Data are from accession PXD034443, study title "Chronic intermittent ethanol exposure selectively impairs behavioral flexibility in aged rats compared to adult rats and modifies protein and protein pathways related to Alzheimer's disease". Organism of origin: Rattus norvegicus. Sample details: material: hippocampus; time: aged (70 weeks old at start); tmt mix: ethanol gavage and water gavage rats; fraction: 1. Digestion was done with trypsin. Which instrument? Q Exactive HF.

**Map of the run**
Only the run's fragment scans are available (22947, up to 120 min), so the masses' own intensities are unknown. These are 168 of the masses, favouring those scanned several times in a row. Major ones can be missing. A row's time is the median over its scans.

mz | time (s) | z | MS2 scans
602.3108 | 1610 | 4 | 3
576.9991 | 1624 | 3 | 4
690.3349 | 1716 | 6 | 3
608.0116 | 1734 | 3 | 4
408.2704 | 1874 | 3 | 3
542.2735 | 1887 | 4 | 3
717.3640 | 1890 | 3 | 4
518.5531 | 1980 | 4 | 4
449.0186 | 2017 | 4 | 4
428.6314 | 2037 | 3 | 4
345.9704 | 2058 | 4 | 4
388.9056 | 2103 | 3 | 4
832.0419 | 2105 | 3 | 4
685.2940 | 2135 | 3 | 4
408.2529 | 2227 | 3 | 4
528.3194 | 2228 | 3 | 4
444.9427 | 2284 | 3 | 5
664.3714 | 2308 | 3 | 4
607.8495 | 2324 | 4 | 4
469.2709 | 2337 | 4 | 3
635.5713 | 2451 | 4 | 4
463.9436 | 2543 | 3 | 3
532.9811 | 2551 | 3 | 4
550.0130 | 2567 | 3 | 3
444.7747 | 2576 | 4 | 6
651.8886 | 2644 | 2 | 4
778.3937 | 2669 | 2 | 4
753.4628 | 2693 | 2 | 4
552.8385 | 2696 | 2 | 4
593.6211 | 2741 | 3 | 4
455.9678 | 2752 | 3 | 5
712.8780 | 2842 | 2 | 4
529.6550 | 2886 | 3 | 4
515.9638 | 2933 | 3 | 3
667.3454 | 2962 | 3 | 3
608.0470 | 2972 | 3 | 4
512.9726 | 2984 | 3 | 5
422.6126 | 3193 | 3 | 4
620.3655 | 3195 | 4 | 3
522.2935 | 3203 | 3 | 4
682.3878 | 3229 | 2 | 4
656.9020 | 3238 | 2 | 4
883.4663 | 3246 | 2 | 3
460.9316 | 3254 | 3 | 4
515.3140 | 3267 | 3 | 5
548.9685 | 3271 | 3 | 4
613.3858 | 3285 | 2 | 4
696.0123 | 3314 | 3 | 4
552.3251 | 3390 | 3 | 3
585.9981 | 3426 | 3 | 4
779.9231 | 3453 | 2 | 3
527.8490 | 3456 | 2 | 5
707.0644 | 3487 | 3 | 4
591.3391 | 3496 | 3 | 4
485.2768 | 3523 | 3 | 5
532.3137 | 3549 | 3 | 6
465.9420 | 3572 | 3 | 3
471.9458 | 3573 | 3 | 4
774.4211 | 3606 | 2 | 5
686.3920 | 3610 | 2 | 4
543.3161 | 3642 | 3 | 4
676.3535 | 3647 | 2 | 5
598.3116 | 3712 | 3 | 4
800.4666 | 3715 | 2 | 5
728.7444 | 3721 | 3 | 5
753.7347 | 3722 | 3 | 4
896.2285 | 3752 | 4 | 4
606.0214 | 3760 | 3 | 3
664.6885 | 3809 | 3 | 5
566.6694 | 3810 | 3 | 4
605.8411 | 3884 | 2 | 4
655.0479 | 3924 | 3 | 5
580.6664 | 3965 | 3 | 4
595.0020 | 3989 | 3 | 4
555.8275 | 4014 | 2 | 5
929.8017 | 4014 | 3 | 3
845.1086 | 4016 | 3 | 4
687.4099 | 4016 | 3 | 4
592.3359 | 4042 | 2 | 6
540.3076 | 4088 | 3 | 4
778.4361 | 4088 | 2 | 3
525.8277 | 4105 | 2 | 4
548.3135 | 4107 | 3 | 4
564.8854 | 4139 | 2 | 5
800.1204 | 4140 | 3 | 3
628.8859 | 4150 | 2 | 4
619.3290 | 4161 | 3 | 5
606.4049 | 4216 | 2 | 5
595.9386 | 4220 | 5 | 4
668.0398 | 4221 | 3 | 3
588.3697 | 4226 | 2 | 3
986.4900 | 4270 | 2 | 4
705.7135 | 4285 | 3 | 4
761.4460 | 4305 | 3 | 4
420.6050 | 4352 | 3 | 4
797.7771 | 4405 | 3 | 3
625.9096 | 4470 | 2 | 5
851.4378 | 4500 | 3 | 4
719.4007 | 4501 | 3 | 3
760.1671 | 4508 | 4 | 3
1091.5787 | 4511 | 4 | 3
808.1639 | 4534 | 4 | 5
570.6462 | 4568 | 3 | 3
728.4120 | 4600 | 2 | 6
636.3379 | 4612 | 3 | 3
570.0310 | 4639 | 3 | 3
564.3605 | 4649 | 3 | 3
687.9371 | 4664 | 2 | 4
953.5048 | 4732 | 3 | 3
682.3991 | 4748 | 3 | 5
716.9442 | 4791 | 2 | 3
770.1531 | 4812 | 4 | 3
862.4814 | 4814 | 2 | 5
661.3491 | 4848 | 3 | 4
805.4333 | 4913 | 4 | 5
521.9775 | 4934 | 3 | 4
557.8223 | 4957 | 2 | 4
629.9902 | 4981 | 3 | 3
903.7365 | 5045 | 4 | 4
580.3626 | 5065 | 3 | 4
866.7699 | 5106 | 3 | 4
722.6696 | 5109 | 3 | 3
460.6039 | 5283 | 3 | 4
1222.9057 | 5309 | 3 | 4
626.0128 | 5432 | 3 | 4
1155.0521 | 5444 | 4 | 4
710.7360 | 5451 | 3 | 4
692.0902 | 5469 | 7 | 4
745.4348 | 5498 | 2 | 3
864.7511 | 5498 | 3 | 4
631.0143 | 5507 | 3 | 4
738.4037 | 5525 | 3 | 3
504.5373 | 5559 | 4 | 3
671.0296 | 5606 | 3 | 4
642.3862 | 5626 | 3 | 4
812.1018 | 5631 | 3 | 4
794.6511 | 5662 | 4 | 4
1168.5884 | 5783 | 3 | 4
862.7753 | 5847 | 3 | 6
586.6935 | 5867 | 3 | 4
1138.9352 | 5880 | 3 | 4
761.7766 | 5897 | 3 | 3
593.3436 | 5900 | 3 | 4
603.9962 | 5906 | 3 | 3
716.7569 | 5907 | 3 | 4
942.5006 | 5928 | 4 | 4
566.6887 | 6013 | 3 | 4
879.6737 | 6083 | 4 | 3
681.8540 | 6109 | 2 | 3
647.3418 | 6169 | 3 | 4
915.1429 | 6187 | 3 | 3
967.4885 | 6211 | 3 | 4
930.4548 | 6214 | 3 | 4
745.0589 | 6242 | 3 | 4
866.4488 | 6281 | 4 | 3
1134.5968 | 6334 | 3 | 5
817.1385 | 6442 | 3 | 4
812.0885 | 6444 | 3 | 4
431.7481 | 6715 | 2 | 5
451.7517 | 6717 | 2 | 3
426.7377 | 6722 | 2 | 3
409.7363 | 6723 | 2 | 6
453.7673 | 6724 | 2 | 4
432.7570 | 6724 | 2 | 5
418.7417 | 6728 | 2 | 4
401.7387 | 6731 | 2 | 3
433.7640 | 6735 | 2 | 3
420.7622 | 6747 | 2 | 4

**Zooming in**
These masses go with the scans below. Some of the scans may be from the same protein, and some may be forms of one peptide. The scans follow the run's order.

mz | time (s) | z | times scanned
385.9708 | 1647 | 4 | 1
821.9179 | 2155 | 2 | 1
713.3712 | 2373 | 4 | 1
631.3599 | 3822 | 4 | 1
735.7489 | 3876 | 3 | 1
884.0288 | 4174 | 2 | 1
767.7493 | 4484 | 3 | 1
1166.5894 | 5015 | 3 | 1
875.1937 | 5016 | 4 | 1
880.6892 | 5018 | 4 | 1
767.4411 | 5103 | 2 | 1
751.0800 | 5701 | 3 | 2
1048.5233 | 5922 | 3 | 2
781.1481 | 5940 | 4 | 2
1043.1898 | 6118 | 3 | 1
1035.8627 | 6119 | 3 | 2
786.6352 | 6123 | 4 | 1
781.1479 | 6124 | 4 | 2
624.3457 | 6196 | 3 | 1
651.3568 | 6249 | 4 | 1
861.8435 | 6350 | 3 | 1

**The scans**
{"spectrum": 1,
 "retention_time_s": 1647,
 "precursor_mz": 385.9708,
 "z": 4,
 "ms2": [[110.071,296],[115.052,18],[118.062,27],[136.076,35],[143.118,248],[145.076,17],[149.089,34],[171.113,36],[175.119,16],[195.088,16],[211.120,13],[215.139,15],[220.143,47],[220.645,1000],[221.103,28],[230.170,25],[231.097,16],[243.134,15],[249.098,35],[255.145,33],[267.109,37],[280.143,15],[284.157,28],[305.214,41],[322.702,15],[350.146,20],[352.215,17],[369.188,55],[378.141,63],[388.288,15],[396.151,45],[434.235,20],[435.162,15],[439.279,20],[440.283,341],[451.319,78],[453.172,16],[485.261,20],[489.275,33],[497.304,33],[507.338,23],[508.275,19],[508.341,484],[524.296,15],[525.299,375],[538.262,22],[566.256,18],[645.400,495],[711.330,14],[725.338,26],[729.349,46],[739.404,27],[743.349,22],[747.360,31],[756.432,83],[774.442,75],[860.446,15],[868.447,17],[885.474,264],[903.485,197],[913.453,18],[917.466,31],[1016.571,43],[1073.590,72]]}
Fragment annotation:
110.071  Imm-H
136.076  Imm-Y
143.118  int. GI-CO
171.113  int. GI
195.088  int. HG
215.139  int. IE-CO
243.134  int. IE
249.098  int. EH-H2O
267.109  int. EH
305.214  cleaved tag
378.141  int. EEH-H2O
396.151  int. EEH
440.283  a1
451.319  y1
453.172  int. EEHG
497.304  a2
508.341  y2
525.299  b2
645.400  y3
756.432  y4-H2O
774.442  y4
885.474  y5-H2O
903.485  y5
1016.571  y6
1073.590  y7
Potential peptides:
  (+304.21)-YGIEEHGK(+304.21) [secure, 99%]

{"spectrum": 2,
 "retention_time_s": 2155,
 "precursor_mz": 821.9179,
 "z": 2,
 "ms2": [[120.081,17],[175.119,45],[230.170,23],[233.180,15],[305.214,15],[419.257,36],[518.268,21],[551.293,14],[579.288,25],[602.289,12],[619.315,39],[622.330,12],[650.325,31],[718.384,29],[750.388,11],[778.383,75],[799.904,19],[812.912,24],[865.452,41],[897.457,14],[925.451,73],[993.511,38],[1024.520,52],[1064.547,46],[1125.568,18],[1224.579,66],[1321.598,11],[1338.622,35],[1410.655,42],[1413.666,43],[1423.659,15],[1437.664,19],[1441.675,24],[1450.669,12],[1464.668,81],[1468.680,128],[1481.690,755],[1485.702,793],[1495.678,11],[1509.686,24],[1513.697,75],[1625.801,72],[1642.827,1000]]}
Fragment annotation:
120.081  Imm-F
175.119  y1
305.214  cleaved tag
419.257  b1
518.268  y5
551.293  a2
579.288  b2
602.289  y6-NH3
619.315  y6
622.330  a3
650.325  b3
718.384  y7
750.388  a4
778.383  b4
812.912  p-H2O 2+
865.452  y8
897.457  a5
925.451  b5
993.511  y9
1024.520  b6
1064.547  y10
1125.568  b7
1224.579  y11
1642.827  p
Potential peptides:
  (+304.21)-NC(+57.02)AQFVTGSQAR [secure, 99%]

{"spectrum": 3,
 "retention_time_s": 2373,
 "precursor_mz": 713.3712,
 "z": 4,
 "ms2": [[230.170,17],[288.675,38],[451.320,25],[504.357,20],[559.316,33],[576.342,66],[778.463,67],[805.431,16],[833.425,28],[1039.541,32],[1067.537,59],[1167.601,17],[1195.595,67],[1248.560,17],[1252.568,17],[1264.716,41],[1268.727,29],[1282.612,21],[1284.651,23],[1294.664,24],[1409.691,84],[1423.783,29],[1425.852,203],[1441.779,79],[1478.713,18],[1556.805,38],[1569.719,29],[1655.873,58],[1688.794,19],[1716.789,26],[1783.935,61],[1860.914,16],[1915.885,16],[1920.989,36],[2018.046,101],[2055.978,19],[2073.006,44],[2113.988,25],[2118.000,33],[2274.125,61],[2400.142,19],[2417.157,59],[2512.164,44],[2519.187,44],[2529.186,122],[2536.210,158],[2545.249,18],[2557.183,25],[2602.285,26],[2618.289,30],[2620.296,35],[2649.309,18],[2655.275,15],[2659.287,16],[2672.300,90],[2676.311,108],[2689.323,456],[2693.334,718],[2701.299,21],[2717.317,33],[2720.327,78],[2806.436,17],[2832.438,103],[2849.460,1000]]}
Fragment annotation:
288.675  b2 2+
451.320  y1
559.316  b2-NH3
576.342  b2
778.463  y4
805.431  a4
833.425  b4
1039.541  a6
1067.537  b6
1167.601  a7
1195.595  b7
1264.716  y8-NH3
1294.664  b8
1409.691  b9
1441.779  y9
1556.805  y10
1569.719  b10
1655.873  y11
1688.794  a11
1716.789  b11
1783.935  y12
1920.989  y13
2018.046  y14
2055.978  b14-NH3
2073.006  b14
2400.142  b17
Potential peptides:
  (+304.21)-RDPC(+57.02)PHQVDC(+57.02)FLSRPTEK(+304.21) [secure, 99%]

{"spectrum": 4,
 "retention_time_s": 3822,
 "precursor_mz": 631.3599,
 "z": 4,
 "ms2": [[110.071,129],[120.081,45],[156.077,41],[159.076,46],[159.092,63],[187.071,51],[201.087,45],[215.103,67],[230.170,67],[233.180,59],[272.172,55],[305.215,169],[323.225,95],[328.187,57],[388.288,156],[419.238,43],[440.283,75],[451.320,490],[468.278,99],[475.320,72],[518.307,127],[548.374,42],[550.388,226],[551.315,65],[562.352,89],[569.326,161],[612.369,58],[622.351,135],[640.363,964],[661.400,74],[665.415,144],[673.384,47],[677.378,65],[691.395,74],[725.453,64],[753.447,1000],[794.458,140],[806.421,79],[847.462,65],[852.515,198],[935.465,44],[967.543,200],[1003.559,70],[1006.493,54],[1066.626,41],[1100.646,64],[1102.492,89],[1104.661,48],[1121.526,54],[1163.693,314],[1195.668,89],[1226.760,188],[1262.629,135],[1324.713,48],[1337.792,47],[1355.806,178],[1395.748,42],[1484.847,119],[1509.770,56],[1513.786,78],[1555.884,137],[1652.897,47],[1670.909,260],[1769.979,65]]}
Fragment annotation:
159.076  int. DA-CO
187.071  int. DA
201.087  int. AE
215.103  int. VD
305.215  cleaved tag
328.187  int. LVD
440.283  a1
451.320  y1
468.278  b1
550.388  y2
551.315  b2-H2O
562.352  int. EK(+304.21)
569.326  b2
612.369  a3
622.351  b3-H2O
640.363  b3
665.415  y3
673.384  int. EEK(+304.21)-H2O
677.378  int. K(+304.21)ED
691.395  int. EEK(+304.21)
725.453  a4
753.447  b4
794.458  y4
806.421  int. EK(+304.21)ED
852.515  b5
967.543  b6
1226.760  y5
1337.792  y6-H2O
1355.806  y6
1484.847  y7
1555.884  y8
1652.897  y9-H2O
1670.909  y9
1769.979  y10
Potential peptides:
  (+304.21)-YTALVDAEEK(+304.21)EDVK(+304.21) [secure, 99%]

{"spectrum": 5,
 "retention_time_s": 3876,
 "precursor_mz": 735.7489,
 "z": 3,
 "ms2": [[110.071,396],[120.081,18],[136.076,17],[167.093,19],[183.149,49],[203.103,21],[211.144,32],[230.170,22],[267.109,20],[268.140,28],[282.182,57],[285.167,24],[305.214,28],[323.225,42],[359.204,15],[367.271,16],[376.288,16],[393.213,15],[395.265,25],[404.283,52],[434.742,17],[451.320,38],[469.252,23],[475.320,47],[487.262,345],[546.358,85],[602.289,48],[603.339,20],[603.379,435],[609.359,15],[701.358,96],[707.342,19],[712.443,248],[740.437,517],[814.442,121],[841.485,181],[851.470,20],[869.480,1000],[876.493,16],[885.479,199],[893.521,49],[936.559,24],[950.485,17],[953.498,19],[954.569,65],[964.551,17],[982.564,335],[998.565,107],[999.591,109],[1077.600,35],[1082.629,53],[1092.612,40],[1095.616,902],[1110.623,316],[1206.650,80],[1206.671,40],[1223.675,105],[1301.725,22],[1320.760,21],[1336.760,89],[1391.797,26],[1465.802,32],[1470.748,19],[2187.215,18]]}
Fragment annotation:
110.071  Imm-H
183.149  int. PL-CO
203.103  y2
211.144  int. PL
267.109  int. HE
282.182  int. PLA
285.167  int. QR
305.214  cleaved tag
359.204  y3
376.288  a1
395.265  int. PLAI
404.283  b1
469.252  y4-H2O
475.320  b2
487.262  y4
546.358  b3
602.289  y5
603.339  y11-H2O 2+
603.379  b4
609.359  int. PLAIVD
701.358  y6
712.443  a5
740.437  b5
814.442  y7
841.485  a6
851.470  b6-H2O
869.480  b6
885.479  y8
954.569  a7
964.551  b7-H2O
982.564  b7
998.565  y9
1077.600  y10-H2O
1082.629  a8
1092.612  b8-H2O
1095.616  y10
1110.623  b8
1206.650  y11-NH3
1223.675  y11
1320.760  b10
1336.760  y12
1391.797  b11
1465.802  y13
Potential peptides:
  (+304.21)-VAAGHELQPLAIVDQRPS [secure, 99%]

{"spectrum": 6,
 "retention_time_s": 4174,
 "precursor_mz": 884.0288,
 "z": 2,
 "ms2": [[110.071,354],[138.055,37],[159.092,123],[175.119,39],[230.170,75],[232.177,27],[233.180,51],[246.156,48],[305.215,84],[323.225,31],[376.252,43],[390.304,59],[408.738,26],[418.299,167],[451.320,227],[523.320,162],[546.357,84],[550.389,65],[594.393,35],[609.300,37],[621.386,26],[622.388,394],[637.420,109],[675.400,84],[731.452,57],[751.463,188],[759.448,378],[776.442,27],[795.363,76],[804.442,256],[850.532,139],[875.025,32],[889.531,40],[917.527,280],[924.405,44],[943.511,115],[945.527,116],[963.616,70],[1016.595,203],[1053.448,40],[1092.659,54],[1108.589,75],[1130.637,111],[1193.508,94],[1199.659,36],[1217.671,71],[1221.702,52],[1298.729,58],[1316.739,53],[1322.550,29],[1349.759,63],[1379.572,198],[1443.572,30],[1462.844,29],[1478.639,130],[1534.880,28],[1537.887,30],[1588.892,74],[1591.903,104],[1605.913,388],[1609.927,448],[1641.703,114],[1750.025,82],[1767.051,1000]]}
Fragment annotation:
305.215  cleaved tag
390.304  a1
418.299  b1
451.320  y1
546.357  b2
550.389  y2
637.420  y3
675.400  b3
751.463  y4
804.442  b4
850.532  y5
875.025  p-H2O 2+
889.531  a5
917.527  b5
963.616  y6
1016.595  b6
1092.659  y7
1130.637  b7
1199.659  b8-H2O
1217.671  b8
1221.702  y8
1298.729  b9-H2O
1316.739  b9
1349.759  y9
1767.051  p
Potential peptides:
  (+304.21)-LQEEIVNSVK(+304.21) [secure, 99%]

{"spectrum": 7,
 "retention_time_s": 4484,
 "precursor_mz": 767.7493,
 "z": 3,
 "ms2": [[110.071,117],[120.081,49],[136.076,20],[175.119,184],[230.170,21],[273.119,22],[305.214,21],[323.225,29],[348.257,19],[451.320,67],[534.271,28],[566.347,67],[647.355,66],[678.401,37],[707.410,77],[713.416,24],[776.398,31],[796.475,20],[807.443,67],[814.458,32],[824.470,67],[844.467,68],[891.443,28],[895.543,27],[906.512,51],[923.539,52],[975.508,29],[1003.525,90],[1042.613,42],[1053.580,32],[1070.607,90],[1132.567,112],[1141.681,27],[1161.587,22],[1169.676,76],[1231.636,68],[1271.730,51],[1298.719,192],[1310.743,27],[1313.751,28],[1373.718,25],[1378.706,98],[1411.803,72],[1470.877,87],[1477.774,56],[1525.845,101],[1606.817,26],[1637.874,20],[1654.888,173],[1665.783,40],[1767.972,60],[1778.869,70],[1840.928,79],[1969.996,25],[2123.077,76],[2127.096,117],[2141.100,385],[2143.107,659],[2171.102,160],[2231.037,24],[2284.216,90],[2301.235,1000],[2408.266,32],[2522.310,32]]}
Fragment annotation:
110.071  Imm-H
120.081  Imm-F
175.119  y1
273.119  y2-NH3
305.214  cleaved tag
534.271  y4
647.355  y5
678.401  b3-NH3
776.398  y6
796.475  a4
807.443  b4-NH3
824.470  b4
895.543  a5
906.512  b5-NH3
923.539  b5
1003.525  y8
1042.613  a6
1053.580  b6-NH3
1070.607  b6
1132.567  y9
1141.681  a7
1169.676  b7
1231.636  y10
1298.719  b8
1378.706  y11
1411.803  b9
1477.774  y12
1525.845  b10
1606.817  y13
1637.874  b11-NH3
1654.888  b11
1767.972  b12
1840.928  y15
2301.235  p
Potential peptides:
  (+304.21)-RPHEVFVELNELMLDR [secure, 99%]

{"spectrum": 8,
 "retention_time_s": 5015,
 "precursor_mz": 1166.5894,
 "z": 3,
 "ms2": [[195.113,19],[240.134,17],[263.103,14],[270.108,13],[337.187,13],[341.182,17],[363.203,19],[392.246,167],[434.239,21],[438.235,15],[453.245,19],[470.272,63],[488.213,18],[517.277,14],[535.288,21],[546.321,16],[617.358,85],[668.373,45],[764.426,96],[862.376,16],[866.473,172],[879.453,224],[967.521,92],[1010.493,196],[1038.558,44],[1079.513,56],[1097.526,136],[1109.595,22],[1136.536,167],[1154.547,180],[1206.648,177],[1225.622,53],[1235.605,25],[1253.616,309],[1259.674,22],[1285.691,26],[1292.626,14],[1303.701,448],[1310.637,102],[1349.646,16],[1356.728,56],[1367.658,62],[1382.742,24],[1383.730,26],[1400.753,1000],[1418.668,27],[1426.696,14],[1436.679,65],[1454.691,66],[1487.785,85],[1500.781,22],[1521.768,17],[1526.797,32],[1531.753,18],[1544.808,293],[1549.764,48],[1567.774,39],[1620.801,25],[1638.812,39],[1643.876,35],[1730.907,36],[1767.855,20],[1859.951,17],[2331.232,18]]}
Fragment annotation:
195.113  int. PP
240.134  int. PAA
263.103  int. FD
337.187  int. PPAA
341.182  int. VGSP
363.203  int. PPPA
392.246  b1
434.239  int. PPPAA
438.235  int. PPAAT
453.245  y4-NH3
470.272  y4
488.213  int. PGAFD
535.288  int. PPPAAT
546.321  b3
617.358  b4
668.373  y6
764.426  b5
866.473  y8
879.453  b6
967.521  y9
1010.493  b7
1038.558  y10
1079.513  b8-H2O
1097.526  b8
1109.595  y11
1136.536  b9-H2O
1154.547  b9
1206.648  y12
1225.622  a10
1235.605  b10-H2O
1253.616  b10
1285.691  y13-H2O
1292.626  b11-H2O
1303.701  y13
1310.637  b11
1349.646  b12-H2O
1367.658  b12
1382.742  y14-H2O
1383.730  y14-NH3
1400.753  y14
1426.696  a13
1436.679  b13-H2O
1454.691  b13
1487.785  y15
1526.797  y16-H2O
1544.808  y16
1549.764  b14-H2O
1567.774  b14
1620.801  b15-H2O
1638.812  b15
1643.876  y17
1730.907  y18
1767.855  b16
1859.951  y19
Potential peptides:
  (+304.21)-SPGAFDMSGVGGSLAESVGSPPPAATPTPTPPTR [secure, 99%]

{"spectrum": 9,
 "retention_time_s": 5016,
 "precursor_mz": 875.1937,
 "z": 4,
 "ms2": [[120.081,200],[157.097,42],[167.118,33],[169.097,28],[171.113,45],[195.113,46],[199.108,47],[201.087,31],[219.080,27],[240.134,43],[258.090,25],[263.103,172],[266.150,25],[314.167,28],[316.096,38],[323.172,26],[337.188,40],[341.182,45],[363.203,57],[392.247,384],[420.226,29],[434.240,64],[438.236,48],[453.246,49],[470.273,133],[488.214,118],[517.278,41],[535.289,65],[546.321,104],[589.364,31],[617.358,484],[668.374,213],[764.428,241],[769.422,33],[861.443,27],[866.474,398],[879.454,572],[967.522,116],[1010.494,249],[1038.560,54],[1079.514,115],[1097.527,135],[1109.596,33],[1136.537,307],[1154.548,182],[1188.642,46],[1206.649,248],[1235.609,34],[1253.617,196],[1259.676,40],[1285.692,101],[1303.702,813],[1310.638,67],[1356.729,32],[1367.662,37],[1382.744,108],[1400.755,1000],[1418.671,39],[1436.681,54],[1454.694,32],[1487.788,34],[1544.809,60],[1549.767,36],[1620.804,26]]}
Same neutral mass as scan 8, at another charge and at about the same time. The peaks in common include scan 8's y9, y10, y11, y12, y13, y14, y15 and y16.
Fragment annotation:
120.081  Imm-F
157.097  int. GV
167.118  int. PP-CO
169.097  int. PA
171.113  int. TP-CO
195.113  int. PP
199.108  int. TP
201.087  int. AE
219.080  int. MS
240.134  int. PAA
263.103  int. FD
266.150  int. PPA
337.188  int. PPAA
341.182  int. VGSP
363.203  int. PPPA
392.247  b1
434.240  int. PPPAA
438.236  int. PPAAT
453.246  y4-NH3
470.273  y4
488.214  int. PGAFD
535.289  int. PPPAAT
546.321  b3
589.364  a4
617.358  b4
668.374  y6
764.428  b5
769.422  y7
861.443  b6-H2O
866.474  y8
879.454  b6
967.522  y9
1010.494  b7
1038.560  y10
1079.514  b8-H2O
1097.527  b8
1109.596  y11
1136.537  b9-H2O
1154.548  b9
1188.642  y12-H2O
1206.649  y12
1235.609  b10-H2O
1253.617  b10
1285.692  y13-H2O
1303.702  y13
1310.638  b11
1367.662  b12
1382.744  y14-H2O
1400.755  y14
1436.681  b13-H2O
1454.694  b13
1487.788  y15
1544.809  y16
1549.767  b14-H2O
1620.804  b15-H2O
Potential peptides:
  (+304.21)-SPGAFDMSGVGGSLAESVGSPPPAATPTPTPPTR [secure, 99%]

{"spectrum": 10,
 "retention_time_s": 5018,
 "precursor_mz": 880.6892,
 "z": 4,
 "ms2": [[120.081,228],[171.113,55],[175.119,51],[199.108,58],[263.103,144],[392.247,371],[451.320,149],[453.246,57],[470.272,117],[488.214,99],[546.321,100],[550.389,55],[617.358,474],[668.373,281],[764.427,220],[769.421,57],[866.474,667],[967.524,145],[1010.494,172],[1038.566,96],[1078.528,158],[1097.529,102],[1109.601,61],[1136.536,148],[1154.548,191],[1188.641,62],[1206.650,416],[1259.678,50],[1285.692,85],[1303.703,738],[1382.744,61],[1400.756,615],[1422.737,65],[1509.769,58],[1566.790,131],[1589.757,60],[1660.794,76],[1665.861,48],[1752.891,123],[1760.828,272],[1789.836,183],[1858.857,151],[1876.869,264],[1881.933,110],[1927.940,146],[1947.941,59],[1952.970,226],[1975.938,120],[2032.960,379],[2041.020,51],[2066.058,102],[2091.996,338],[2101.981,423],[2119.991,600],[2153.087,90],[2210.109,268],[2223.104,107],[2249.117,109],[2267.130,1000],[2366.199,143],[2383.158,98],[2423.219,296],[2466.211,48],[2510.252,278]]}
Relative to scan 8, this peptide measures about 21.98 Da heavier. The peaks in common include that scan's y6, y8, y9, y10, y11, y12, y13 and y14. Shifted by that mass: that scan's b16 to 1789.836, y19 to 1881.933.
Fragment annotation:
120.081  Imm-F
171.113  int. TP-CO
175.119  y1
199.108  int. TP
263.103  int. FD
392.247  b1
453.246  y4-NH3
470.272  y4
488.214  int. PGAFD
546.321  b3
617.358  b4
668.373  y6
764.427  b5
769.421  y7
866.474  y8
967.524  y9
1010.494  b7
1038.566  y10
1097.529  b8
1109.601  y11
1136.536  b9-H2O
1154.548  b9
1188.641  y12-H2O
1206.650  y12
1285.692  y13-H2O
1303.703  y13
1382.744  y14-H2O
1400.756  y14
1789.836  b16
1858.857  b17-H2O
1876.869  b17
1881.933  y19
1947.941  a18
1952.970  y20
1975.938  b18
2032.960  b19
2066.058  y21
2091.996  a20
2101.981  b20-H2O
2119.991  b20
2153.087  y22
2210.109  y23
2249.117  y24-H2O
2267.130  y24
2366.199  y25
2423.219  y26
2510.252  y27
Potential peptides:
  (+304.21)-SPGAFDMSGVGGSLAESVGSPPPAATPTPTPPTR, carrying a sodium ion in place of a proton (+21.982 Da) at an undetermined site [probable, 90%]

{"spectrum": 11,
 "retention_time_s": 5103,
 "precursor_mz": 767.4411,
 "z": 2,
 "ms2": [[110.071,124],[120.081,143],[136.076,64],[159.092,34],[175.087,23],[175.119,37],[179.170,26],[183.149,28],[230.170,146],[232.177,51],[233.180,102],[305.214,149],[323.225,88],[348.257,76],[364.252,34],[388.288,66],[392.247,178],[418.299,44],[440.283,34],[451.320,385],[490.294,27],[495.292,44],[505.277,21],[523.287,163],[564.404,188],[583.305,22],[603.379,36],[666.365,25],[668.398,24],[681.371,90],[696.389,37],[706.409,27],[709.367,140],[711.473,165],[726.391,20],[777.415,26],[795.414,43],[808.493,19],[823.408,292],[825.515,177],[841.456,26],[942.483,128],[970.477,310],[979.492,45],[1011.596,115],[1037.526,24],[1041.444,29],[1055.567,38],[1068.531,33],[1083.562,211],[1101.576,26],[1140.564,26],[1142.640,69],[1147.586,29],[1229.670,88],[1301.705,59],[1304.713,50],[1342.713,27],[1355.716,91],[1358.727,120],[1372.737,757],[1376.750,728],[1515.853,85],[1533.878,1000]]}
Fragment annotation:
120.081  Imm-F
159.092  Imm-W
305.214  cleaved tag
364.252  a1
392.247  b1
451.320  y1
495.292  a2
505.277  b2-H2O
523.287  b2
564.404  y2
681.371  a3
709.367  b3
711.473  y3
795.414  a4
808.493  y4-NH3
823.408  b4
825.515  y4
942.483  a5
970.477  b5
1011.596  y5
1055.567  a6
1083.562  b6
1142.640  y6
1533.878  p
Potential peptides:
  (+304.21)-SMWNFLK(+304.21) [secure, 99%]

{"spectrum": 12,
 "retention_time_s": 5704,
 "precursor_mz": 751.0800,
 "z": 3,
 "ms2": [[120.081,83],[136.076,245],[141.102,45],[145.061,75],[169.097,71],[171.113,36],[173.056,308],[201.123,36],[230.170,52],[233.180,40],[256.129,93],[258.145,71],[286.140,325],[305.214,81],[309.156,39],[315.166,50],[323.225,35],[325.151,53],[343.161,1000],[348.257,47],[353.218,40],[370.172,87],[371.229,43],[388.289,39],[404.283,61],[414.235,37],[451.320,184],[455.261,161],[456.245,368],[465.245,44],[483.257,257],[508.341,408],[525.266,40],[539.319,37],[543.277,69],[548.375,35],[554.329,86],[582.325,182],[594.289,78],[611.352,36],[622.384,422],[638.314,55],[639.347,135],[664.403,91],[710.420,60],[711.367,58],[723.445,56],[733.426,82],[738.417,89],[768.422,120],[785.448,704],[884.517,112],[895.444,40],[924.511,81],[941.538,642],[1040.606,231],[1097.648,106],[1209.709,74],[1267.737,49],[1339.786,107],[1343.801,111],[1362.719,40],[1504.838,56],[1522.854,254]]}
Fragment annotation: nothing assigned
Potential peptides: none found

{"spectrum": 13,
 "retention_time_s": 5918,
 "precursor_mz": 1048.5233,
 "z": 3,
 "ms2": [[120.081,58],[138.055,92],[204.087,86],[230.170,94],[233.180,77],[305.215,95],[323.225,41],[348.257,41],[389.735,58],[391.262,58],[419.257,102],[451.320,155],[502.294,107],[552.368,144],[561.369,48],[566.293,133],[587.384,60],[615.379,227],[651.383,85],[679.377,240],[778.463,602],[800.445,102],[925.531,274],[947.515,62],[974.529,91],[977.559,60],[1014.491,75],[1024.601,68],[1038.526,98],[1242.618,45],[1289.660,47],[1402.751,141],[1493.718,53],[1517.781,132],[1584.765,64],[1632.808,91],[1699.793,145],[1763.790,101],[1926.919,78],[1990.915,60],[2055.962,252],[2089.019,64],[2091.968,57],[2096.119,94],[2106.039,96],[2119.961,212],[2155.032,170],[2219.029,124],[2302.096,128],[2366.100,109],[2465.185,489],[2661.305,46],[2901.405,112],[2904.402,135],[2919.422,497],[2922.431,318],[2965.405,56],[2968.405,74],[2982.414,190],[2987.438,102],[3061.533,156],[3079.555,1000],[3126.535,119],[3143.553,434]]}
Fragment annotation: nothing assigned
Potential peptides: unassigned

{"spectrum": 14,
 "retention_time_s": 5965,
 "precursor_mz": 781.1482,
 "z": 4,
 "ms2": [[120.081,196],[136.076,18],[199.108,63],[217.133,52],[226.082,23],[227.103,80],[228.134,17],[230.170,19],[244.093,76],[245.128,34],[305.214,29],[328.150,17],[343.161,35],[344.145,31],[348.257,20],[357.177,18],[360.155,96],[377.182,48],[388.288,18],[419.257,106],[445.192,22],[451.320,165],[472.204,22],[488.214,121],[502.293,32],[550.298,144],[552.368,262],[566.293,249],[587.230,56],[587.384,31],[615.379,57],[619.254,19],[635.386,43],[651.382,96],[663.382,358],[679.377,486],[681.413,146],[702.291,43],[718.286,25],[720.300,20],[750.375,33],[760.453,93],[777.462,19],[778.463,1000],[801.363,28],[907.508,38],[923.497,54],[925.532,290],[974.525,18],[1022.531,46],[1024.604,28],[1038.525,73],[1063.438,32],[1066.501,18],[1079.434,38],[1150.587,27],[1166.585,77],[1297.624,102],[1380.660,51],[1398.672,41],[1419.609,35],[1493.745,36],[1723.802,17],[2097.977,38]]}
Fragment annotation:
120.081  Imm-F
199.108  int. PE-CO
217.133  int. PF-CO
227.103  int. PE
228.134  int. LN
244.093  int. DQ
245.128  int. PF
305.214  cleaved tag
328.150  int. PET
343.161  int. DLN
344.145  int. IDD
357.177  int. LNE
360.155  int. PFD
419.257  b1
445.192  int. TIDD
451.320  y1
472.204  int. DLNE
488.214  int. PFDQ
502.293  b2-CH4SO
552.368  y2
566.293  b2
615.379  b3-CH4SO
619.254  int. PFDQM
651.382  a3
679.377  b3
681.413  y3
720.300  int. PFDQMT
760.453  y4-H2O
778.463  y4
923.497  b5
925.532  y5
974.525  b6-CH4SO
1024.604  y6
1038.525  b6
1166.585  b7
1297.624  b8
1380.660  b9-H2O
1398.672  b9
1493.745  b10-H2O
1723.802  b12-H2O
2097.977  b15
Potential peptides:
  (+304.21)-NM(+15.99)IPFDQMTIDDLNEVFPETK(+304.21) [probable, 90%]
  (+304.21)-NMIPFDQM(+15.99)TIDDLNEVFPETK(+304.21) [outside chance, 5%]
Positional isomers that this scan does not fully resolve.

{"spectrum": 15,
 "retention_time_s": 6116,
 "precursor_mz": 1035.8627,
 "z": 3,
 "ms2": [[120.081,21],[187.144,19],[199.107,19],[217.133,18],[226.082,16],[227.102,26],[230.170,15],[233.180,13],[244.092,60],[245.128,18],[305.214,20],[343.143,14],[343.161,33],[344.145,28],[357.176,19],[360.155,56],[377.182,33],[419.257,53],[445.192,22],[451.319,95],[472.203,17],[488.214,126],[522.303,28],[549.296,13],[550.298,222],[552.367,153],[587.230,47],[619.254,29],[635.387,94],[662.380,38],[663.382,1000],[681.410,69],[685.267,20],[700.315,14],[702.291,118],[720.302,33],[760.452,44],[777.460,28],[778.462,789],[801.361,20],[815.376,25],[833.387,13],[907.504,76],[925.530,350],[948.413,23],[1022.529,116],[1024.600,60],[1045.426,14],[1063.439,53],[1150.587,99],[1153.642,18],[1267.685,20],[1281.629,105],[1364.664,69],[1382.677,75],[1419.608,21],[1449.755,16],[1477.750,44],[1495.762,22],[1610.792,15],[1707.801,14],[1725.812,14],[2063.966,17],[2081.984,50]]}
Relative to scan 14, this peptide measures about 16.00 Da lighter. Shared peaks include scan 14's b1, y1, y2, y3, y4, y5 and y6. Moved by the same mass: that scan's b2 to 550.298, b3 to 663.382, b5 to 907.504, b6 to 1022.529, b7 to 1150.587.
Fragment annotation:
120.081  Imm-F
199.107  int. PE-CO
217.133  int. PF-CO
227.102  int. PE
244.092  int. DQ
245.128  int. PF
305.214  cleaved tag
343.161  int. DLN
344.145  int. IDD
357.176  int. LNE
360.155  int. PFD
419.257  b1
445.192  int. TIDD
451.319  y1
472.203  int. DLNE
488.214  int. PFDQ
522.303  a2
550.298  b2
552.367  y2
619.254  int. PFDQM
635.387  a3
663.382  b3
681.410  y3
720.302  int. PFDQMT
760.452  y4-H2O
778.462  y4
907.504  b5
925.530  y5
1022.529  b6
1024.600  y6
1150.587  b7
1153.642  y7
1267.685  y8
1281.629  b8
1364.664  b9-H2O
1382.677  b9
1477.750  b10-H2O
1495.762  b10
1610.792  b11
1707.801  b12-H2O
1725.812  b12
2063.966  b15-H2O
2081.984  b15
Potential peptides:
  (+304.21)-NMIPFDQMTIDDLNEVFPETK(+304.21) [secure, 99%]

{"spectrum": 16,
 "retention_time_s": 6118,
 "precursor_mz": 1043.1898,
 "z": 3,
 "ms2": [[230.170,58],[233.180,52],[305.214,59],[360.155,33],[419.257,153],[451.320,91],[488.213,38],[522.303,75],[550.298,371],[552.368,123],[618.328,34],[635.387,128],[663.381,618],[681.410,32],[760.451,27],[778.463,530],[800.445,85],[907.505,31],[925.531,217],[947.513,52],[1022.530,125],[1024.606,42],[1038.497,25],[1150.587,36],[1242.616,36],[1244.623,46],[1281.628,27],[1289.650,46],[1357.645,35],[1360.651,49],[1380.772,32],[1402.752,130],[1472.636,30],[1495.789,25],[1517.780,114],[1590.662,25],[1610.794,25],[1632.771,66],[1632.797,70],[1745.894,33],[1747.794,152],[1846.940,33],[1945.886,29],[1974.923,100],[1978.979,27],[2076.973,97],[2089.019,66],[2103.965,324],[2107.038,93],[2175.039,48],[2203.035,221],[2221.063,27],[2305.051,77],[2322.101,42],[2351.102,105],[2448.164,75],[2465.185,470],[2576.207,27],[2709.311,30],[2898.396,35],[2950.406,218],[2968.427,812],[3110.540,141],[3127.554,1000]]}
Relative to scan 15, this peptide measures about 21.98 Da heavier. Shared peaks include scan 15's b8, b11, y1, y2, y3, y4, y5 and y6. Shifted by that mass: scan 15's b12 to 1747.794, b15 to 2103.965.
Fragment annotation:
305.214  cleaved tag
360.155  int. PFD
419.257  b1
451.320  y1
488.213  int. PFDQ
522.303  a2
550.298  b2
552.368  y2
635.387  a3
663.381  b3
681.410  y3
760.451  y4-H2O
778.463  y4
907.505  b5
925.531  y5
1022.530  b6
1024.606  y6
1150.587  b7
1281.628  b8
1380.772  y9
1517.780  y10
1610.794  b11
1632.797  y11
1745.894  y12
1747.794  b12
1846.940  y13
1974.923  b14
2089.019  y15-NH3
2103.965  b15
2175.039  a16
2203.035  b16
2221.063  y16
2351.102  y17-NH3
2448.164  y18-NH3
2465.185  y18
2576.207  b19
2709.311  y20
3127.554  p
Potential peptides:
  (+304.21)-NMIPFDQMTIDDLNEVFPETK(+304.21) with a sodium ion in place of a proton (+21.982 Da) (unlocalised) [probable, 90%]

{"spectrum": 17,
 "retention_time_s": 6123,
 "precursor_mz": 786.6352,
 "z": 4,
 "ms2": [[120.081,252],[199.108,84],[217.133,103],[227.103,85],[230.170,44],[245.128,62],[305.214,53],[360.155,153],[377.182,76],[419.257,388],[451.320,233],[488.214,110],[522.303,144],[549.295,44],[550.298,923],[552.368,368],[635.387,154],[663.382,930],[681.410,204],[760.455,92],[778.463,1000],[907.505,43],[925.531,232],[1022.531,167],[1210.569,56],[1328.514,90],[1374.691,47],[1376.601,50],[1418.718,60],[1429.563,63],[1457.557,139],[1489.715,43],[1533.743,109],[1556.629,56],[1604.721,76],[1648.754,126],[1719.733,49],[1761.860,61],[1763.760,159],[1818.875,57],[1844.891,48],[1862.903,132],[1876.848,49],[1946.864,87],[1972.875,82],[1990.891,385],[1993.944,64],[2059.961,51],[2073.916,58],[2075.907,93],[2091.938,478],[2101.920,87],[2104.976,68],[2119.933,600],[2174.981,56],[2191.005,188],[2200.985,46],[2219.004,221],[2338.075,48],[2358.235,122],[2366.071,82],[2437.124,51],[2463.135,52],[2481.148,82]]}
Compared with scan 15, this peptide measures about 37.95 Da heavier. Recurring here: scan 15's b3, b5, b6, y1, y2, y3, y4 and y5. Shifted by that mass: that scan's b12 to 1763.760, b15 to 2119.933.
Fragment annotation:
120.081  Imm-F
199.108  int. PE-CO
217.133  int. PF-CO
227.103  int. PE
245.128  int. PF
305.214  cleaved tag
360.155  int. PFD
419.257  b1
451.320  y1
488.214  int. PFDQ
522.303  a2
550.298  b2
552.368  y2
635.387  a3
663.382  b3
681.410  y3
760.455  y4-H2O
778.463  y4
907.505  b5
925.531  y5
1022.531  b6
1761.860  y12
1763.760  b12
1844.891  y13-H2O
1862.903  y13
1876.848  b13
1972.875  b14-H2O
1990.891  b14
1993.944  y14
2091.938  a15
2101.920  b15-H2O
2104.976  y15-NH3
2119.933  b15
2191.005  a16
2200.985  b16-H2O
2219.004  b16
2338.075  a17
2366.071  b17
2463.135  b18
2481.148  y18
Potential peptides:
  (+304.21)-NMIPFDQMTIDDLNEVFPETK(+304.21) plus a calcium ion in place of two protons (+37.947 Da), site not determined [probable, 90%]

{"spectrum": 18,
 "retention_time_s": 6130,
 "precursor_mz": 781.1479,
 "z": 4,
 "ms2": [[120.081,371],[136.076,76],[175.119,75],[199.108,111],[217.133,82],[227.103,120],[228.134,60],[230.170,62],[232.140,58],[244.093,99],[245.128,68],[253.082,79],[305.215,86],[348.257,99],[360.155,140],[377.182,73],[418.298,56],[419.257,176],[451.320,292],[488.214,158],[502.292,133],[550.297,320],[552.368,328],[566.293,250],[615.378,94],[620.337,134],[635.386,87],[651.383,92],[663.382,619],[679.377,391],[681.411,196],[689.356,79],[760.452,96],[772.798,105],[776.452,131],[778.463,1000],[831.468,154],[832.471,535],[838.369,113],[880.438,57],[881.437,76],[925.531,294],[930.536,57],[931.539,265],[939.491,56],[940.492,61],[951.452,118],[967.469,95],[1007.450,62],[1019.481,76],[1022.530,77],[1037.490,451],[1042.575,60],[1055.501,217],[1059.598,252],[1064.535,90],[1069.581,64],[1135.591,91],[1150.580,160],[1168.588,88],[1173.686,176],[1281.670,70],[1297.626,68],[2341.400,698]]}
The same precursor as scan 14, but 3 min later. A modification may sit on another residue here, which would move the fragments between the two sites. Recurring here: that scan's b1, b8, y1, y2, y3, y4 and y5.
Fragment annotation:
120.081  Imm-F
305.215  cleaved tag
360.155  int. PFD
419.257  b1
451.320  y1
488.214  int. PFDQ
550.297  b2
552.368  y2
635.386  a3
663.382  b3
681.411  y3
760.452  y4-H2O
778.463  y4
925.531  y5
1022.530  b6
1150.580  b7
1297.626  b8
Potential peptides:
  (+304.21)-NMIPFDQM(+15.99)TIDDLNEVFPETK(+304.21) [secure, 99%]

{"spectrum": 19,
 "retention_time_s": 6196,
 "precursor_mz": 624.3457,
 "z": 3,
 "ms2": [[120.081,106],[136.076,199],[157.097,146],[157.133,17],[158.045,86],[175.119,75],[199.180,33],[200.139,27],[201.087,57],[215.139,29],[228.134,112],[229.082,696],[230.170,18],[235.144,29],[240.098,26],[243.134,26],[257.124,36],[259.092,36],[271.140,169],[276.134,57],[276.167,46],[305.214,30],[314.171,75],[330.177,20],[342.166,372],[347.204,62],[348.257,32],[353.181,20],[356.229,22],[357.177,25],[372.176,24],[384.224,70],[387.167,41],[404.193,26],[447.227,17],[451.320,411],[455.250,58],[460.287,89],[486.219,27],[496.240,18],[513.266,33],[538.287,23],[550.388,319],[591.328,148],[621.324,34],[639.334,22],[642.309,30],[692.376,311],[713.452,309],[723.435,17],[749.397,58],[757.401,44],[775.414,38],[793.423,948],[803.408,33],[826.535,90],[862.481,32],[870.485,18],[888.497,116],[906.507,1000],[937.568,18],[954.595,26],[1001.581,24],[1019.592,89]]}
Fragment annotation: nothing assigned
Potential peptides: no confident match

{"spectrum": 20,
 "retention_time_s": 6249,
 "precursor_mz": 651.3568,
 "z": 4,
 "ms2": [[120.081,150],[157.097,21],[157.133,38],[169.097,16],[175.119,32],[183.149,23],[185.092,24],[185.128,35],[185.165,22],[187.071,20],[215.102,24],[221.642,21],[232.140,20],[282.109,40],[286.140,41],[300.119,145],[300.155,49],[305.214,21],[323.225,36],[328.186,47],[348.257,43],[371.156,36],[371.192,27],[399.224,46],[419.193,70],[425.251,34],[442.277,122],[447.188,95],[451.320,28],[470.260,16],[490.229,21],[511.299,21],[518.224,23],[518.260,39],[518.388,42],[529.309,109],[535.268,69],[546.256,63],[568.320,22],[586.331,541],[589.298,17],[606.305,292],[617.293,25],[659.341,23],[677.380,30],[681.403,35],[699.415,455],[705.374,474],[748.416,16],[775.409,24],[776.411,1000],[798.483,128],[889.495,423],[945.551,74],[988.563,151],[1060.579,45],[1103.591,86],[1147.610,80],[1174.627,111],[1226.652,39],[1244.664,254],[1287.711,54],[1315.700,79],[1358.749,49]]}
Fragment annotation:
120.081  Imm-F
157.097  int. PS-CO
157.133  int. AL-CO
169.097  int. AP
175.119  y1
185.092  int. PS
185.128  int. AL
187.071  int. DA
215.102  int. VD
221.642  y4 2+
232.140  y2
282.109  int. PSD-H2O
286.140  int. DAV
300.119  int. PSD
300.155  int. DAI
305.214  cleaved tag
328.186  int. LVD
371.156  int. APSD
371.192  int. DAIA
399.224  int. ALVD
425.251  y4-NH3
442.277  y4
447.188  int. PSDF
511.299  y5-H2O
529.309  y5
535.268  b2
546.256  int. PSDFV
568.320  y6-H2O
586.331  y6
606.305  b3
659.341  int. PSDFVL
677.380  a4
681.403  y7-H2O
699.415  y7
705.374  b4
748.416  a5
776.411  b5
798.483  y8
889.495  b6
945.551  y9
988.563  b7
1060.579  y10
1103.591  b8
1147.610  y11
1174.627  b9
1226.652  y12-H2O
1244.664  y12
1287.711  b10
1315.700  y13
1358.749  b11
Potential peptides:
  (+304.21)-DDAVALVDAIAPSDFVLGSPIGR [secure, 99%]

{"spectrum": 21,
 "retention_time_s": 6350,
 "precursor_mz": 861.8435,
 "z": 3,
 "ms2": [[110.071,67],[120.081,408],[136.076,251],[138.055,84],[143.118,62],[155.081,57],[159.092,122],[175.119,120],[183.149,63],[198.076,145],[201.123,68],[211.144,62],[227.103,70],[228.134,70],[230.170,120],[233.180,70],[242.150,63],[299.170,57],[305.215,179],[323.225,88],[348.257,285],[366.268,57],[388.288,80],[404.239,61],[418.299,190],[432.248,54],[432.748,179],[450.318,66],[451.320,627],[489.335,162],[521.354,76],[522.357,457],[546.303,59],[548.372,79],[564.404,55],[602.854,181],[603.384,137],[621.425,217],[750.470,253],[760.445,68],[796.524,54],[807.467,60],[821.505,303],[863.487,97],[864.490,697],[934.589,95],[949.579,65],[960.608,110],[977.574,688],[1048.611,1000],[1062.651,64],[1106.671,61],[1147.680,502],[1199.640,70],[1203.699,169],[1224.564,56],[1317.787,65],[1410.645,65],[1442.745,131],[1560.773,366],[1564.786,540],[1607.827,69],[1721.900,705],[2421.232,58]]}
Fragment annotation:
120.081  Imm-F
228.134  int. GGL
242.150  int. GLA
299.170  int. GGLA
305.215  cleaved tag
418.299  b1
451.320  y1
489.335  b2
522.357  y2
603.384  b3
621.425  y3
750.470  y4
807.467  b5
821.505  y5
864.490  b6
934.589  y6
949.579  a7
977.574  b7
1048.611  b8
1062.651  y8
1147.680  b9
1317.787  b11
Potential peptides:
  (+304.21)-LANFGGLAVGLGFGALAEVAK(+304.21) [secure, 99%]

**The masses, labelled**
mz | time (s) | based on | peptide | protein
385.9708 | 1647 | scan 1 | (+304.21)-YGIEEHGK(+304.21) | Gja1
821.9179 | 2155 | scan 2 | (+304.21)-NC(+57.02)AQFVTGSQAR | Atp5pd
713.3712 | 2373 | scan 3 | (+304.21)-RDPC(+57.02)PHQVDC(+57.02)FLSRPTEK(+304.21) | Gja1
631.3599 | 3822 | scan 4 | (+304.21)-YTALVDAEEK(+304.21)EDVK(+304.21) | Atp5pd
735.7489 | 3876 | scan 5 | (+304.21)-VAAGHELQPLAIVDQRPS | Gja1
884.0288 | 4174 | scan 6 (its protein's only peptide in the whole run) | (+304.21)-LQEEIVNSVK(+304.21) | Abcb7 (rests on one peptide)
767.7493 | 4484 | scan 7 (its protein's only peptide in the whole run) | (+304.21)-RPHEVFVELNELMLDR | Slc4a3 (rests on one peptide)
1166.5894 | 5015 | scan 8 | (+304.21)-SPGAFDMSGVGGSLAESVGSPPPAATPTPTPPTR | Epn1
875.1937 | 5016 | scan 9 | (+304.21)-SPGAFDMSGVGGSLAESVGSPPPAATPTPTPPTR | Epn1
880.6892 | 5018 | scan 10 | (+304.21)-SPGAFDMSGVGGSLAESVGSPPPAATPTPTPPTR + a sodium ion in place of a proton (+21.982 Da) (site open) | Epn1
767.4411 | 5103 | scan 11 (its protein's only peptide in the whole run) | (+304.21)-SMWNFLK(+304.21) | Pex3 (rests on one peptide)
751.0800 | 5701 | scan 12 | unknown | -
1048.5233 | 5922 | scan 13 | unknown | -
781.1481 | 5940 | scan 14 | (+304.21)-NM(+15.99)IPFDQMTIDDLNEVFPETK(+304.21) (site uncertain) | Atp5pd
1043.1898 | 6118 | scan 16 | (+304.21)-NMIPFDQMTIDDLNEVFPETK(+304.21) + a sodium ion in place of a proton (+21.982 Da) (site open) | Atp5pd
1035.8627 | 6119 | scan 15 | (+304.21)-NMIPFDQMTIDDLNEVFPETK(+304.21) | Atp5pd
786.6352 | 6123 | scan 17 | (+304.21)-NMIPFDQMTIDDLNEVFPETK(+304.21) with a calcium ion in place of two protons (+37.947 Da) (unlocalised) | Atp5pd
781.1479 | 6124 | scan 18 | (+304.21)-NMIPFDQM(+15.99)TIDDLNEVFPETK(+304.21) | Atp5pd
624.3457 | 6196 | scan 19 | unknown | -
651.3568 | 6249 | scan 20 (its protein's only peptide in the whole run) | (+304.21)-DDAVALVDAIAPSDFVLGSPIGR | Acox3 (rests on one peptide)
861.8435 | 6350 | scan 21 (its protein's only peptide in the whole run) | (+304.21)-LANFGGLAVGLGFGALAEVAK(+304.21) | Coq8a (rests on one peptide)

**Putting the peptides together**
- Scans 1, 3 and 5: 3 peptides of Gap junction alpha-1 protein (Gja1, P08050). These scans cover residues 137-144, 189-206 and 347-364 of its 382 residues.
- Scans 2, 4, 14, 15, 16, 17 and 18: 3 peptides of ATP synthase peripheral stalk subunit d, mitochondrial (Atp5pd, P31399). These scans cover residues 86-111 and 124-144 of its 161 residues.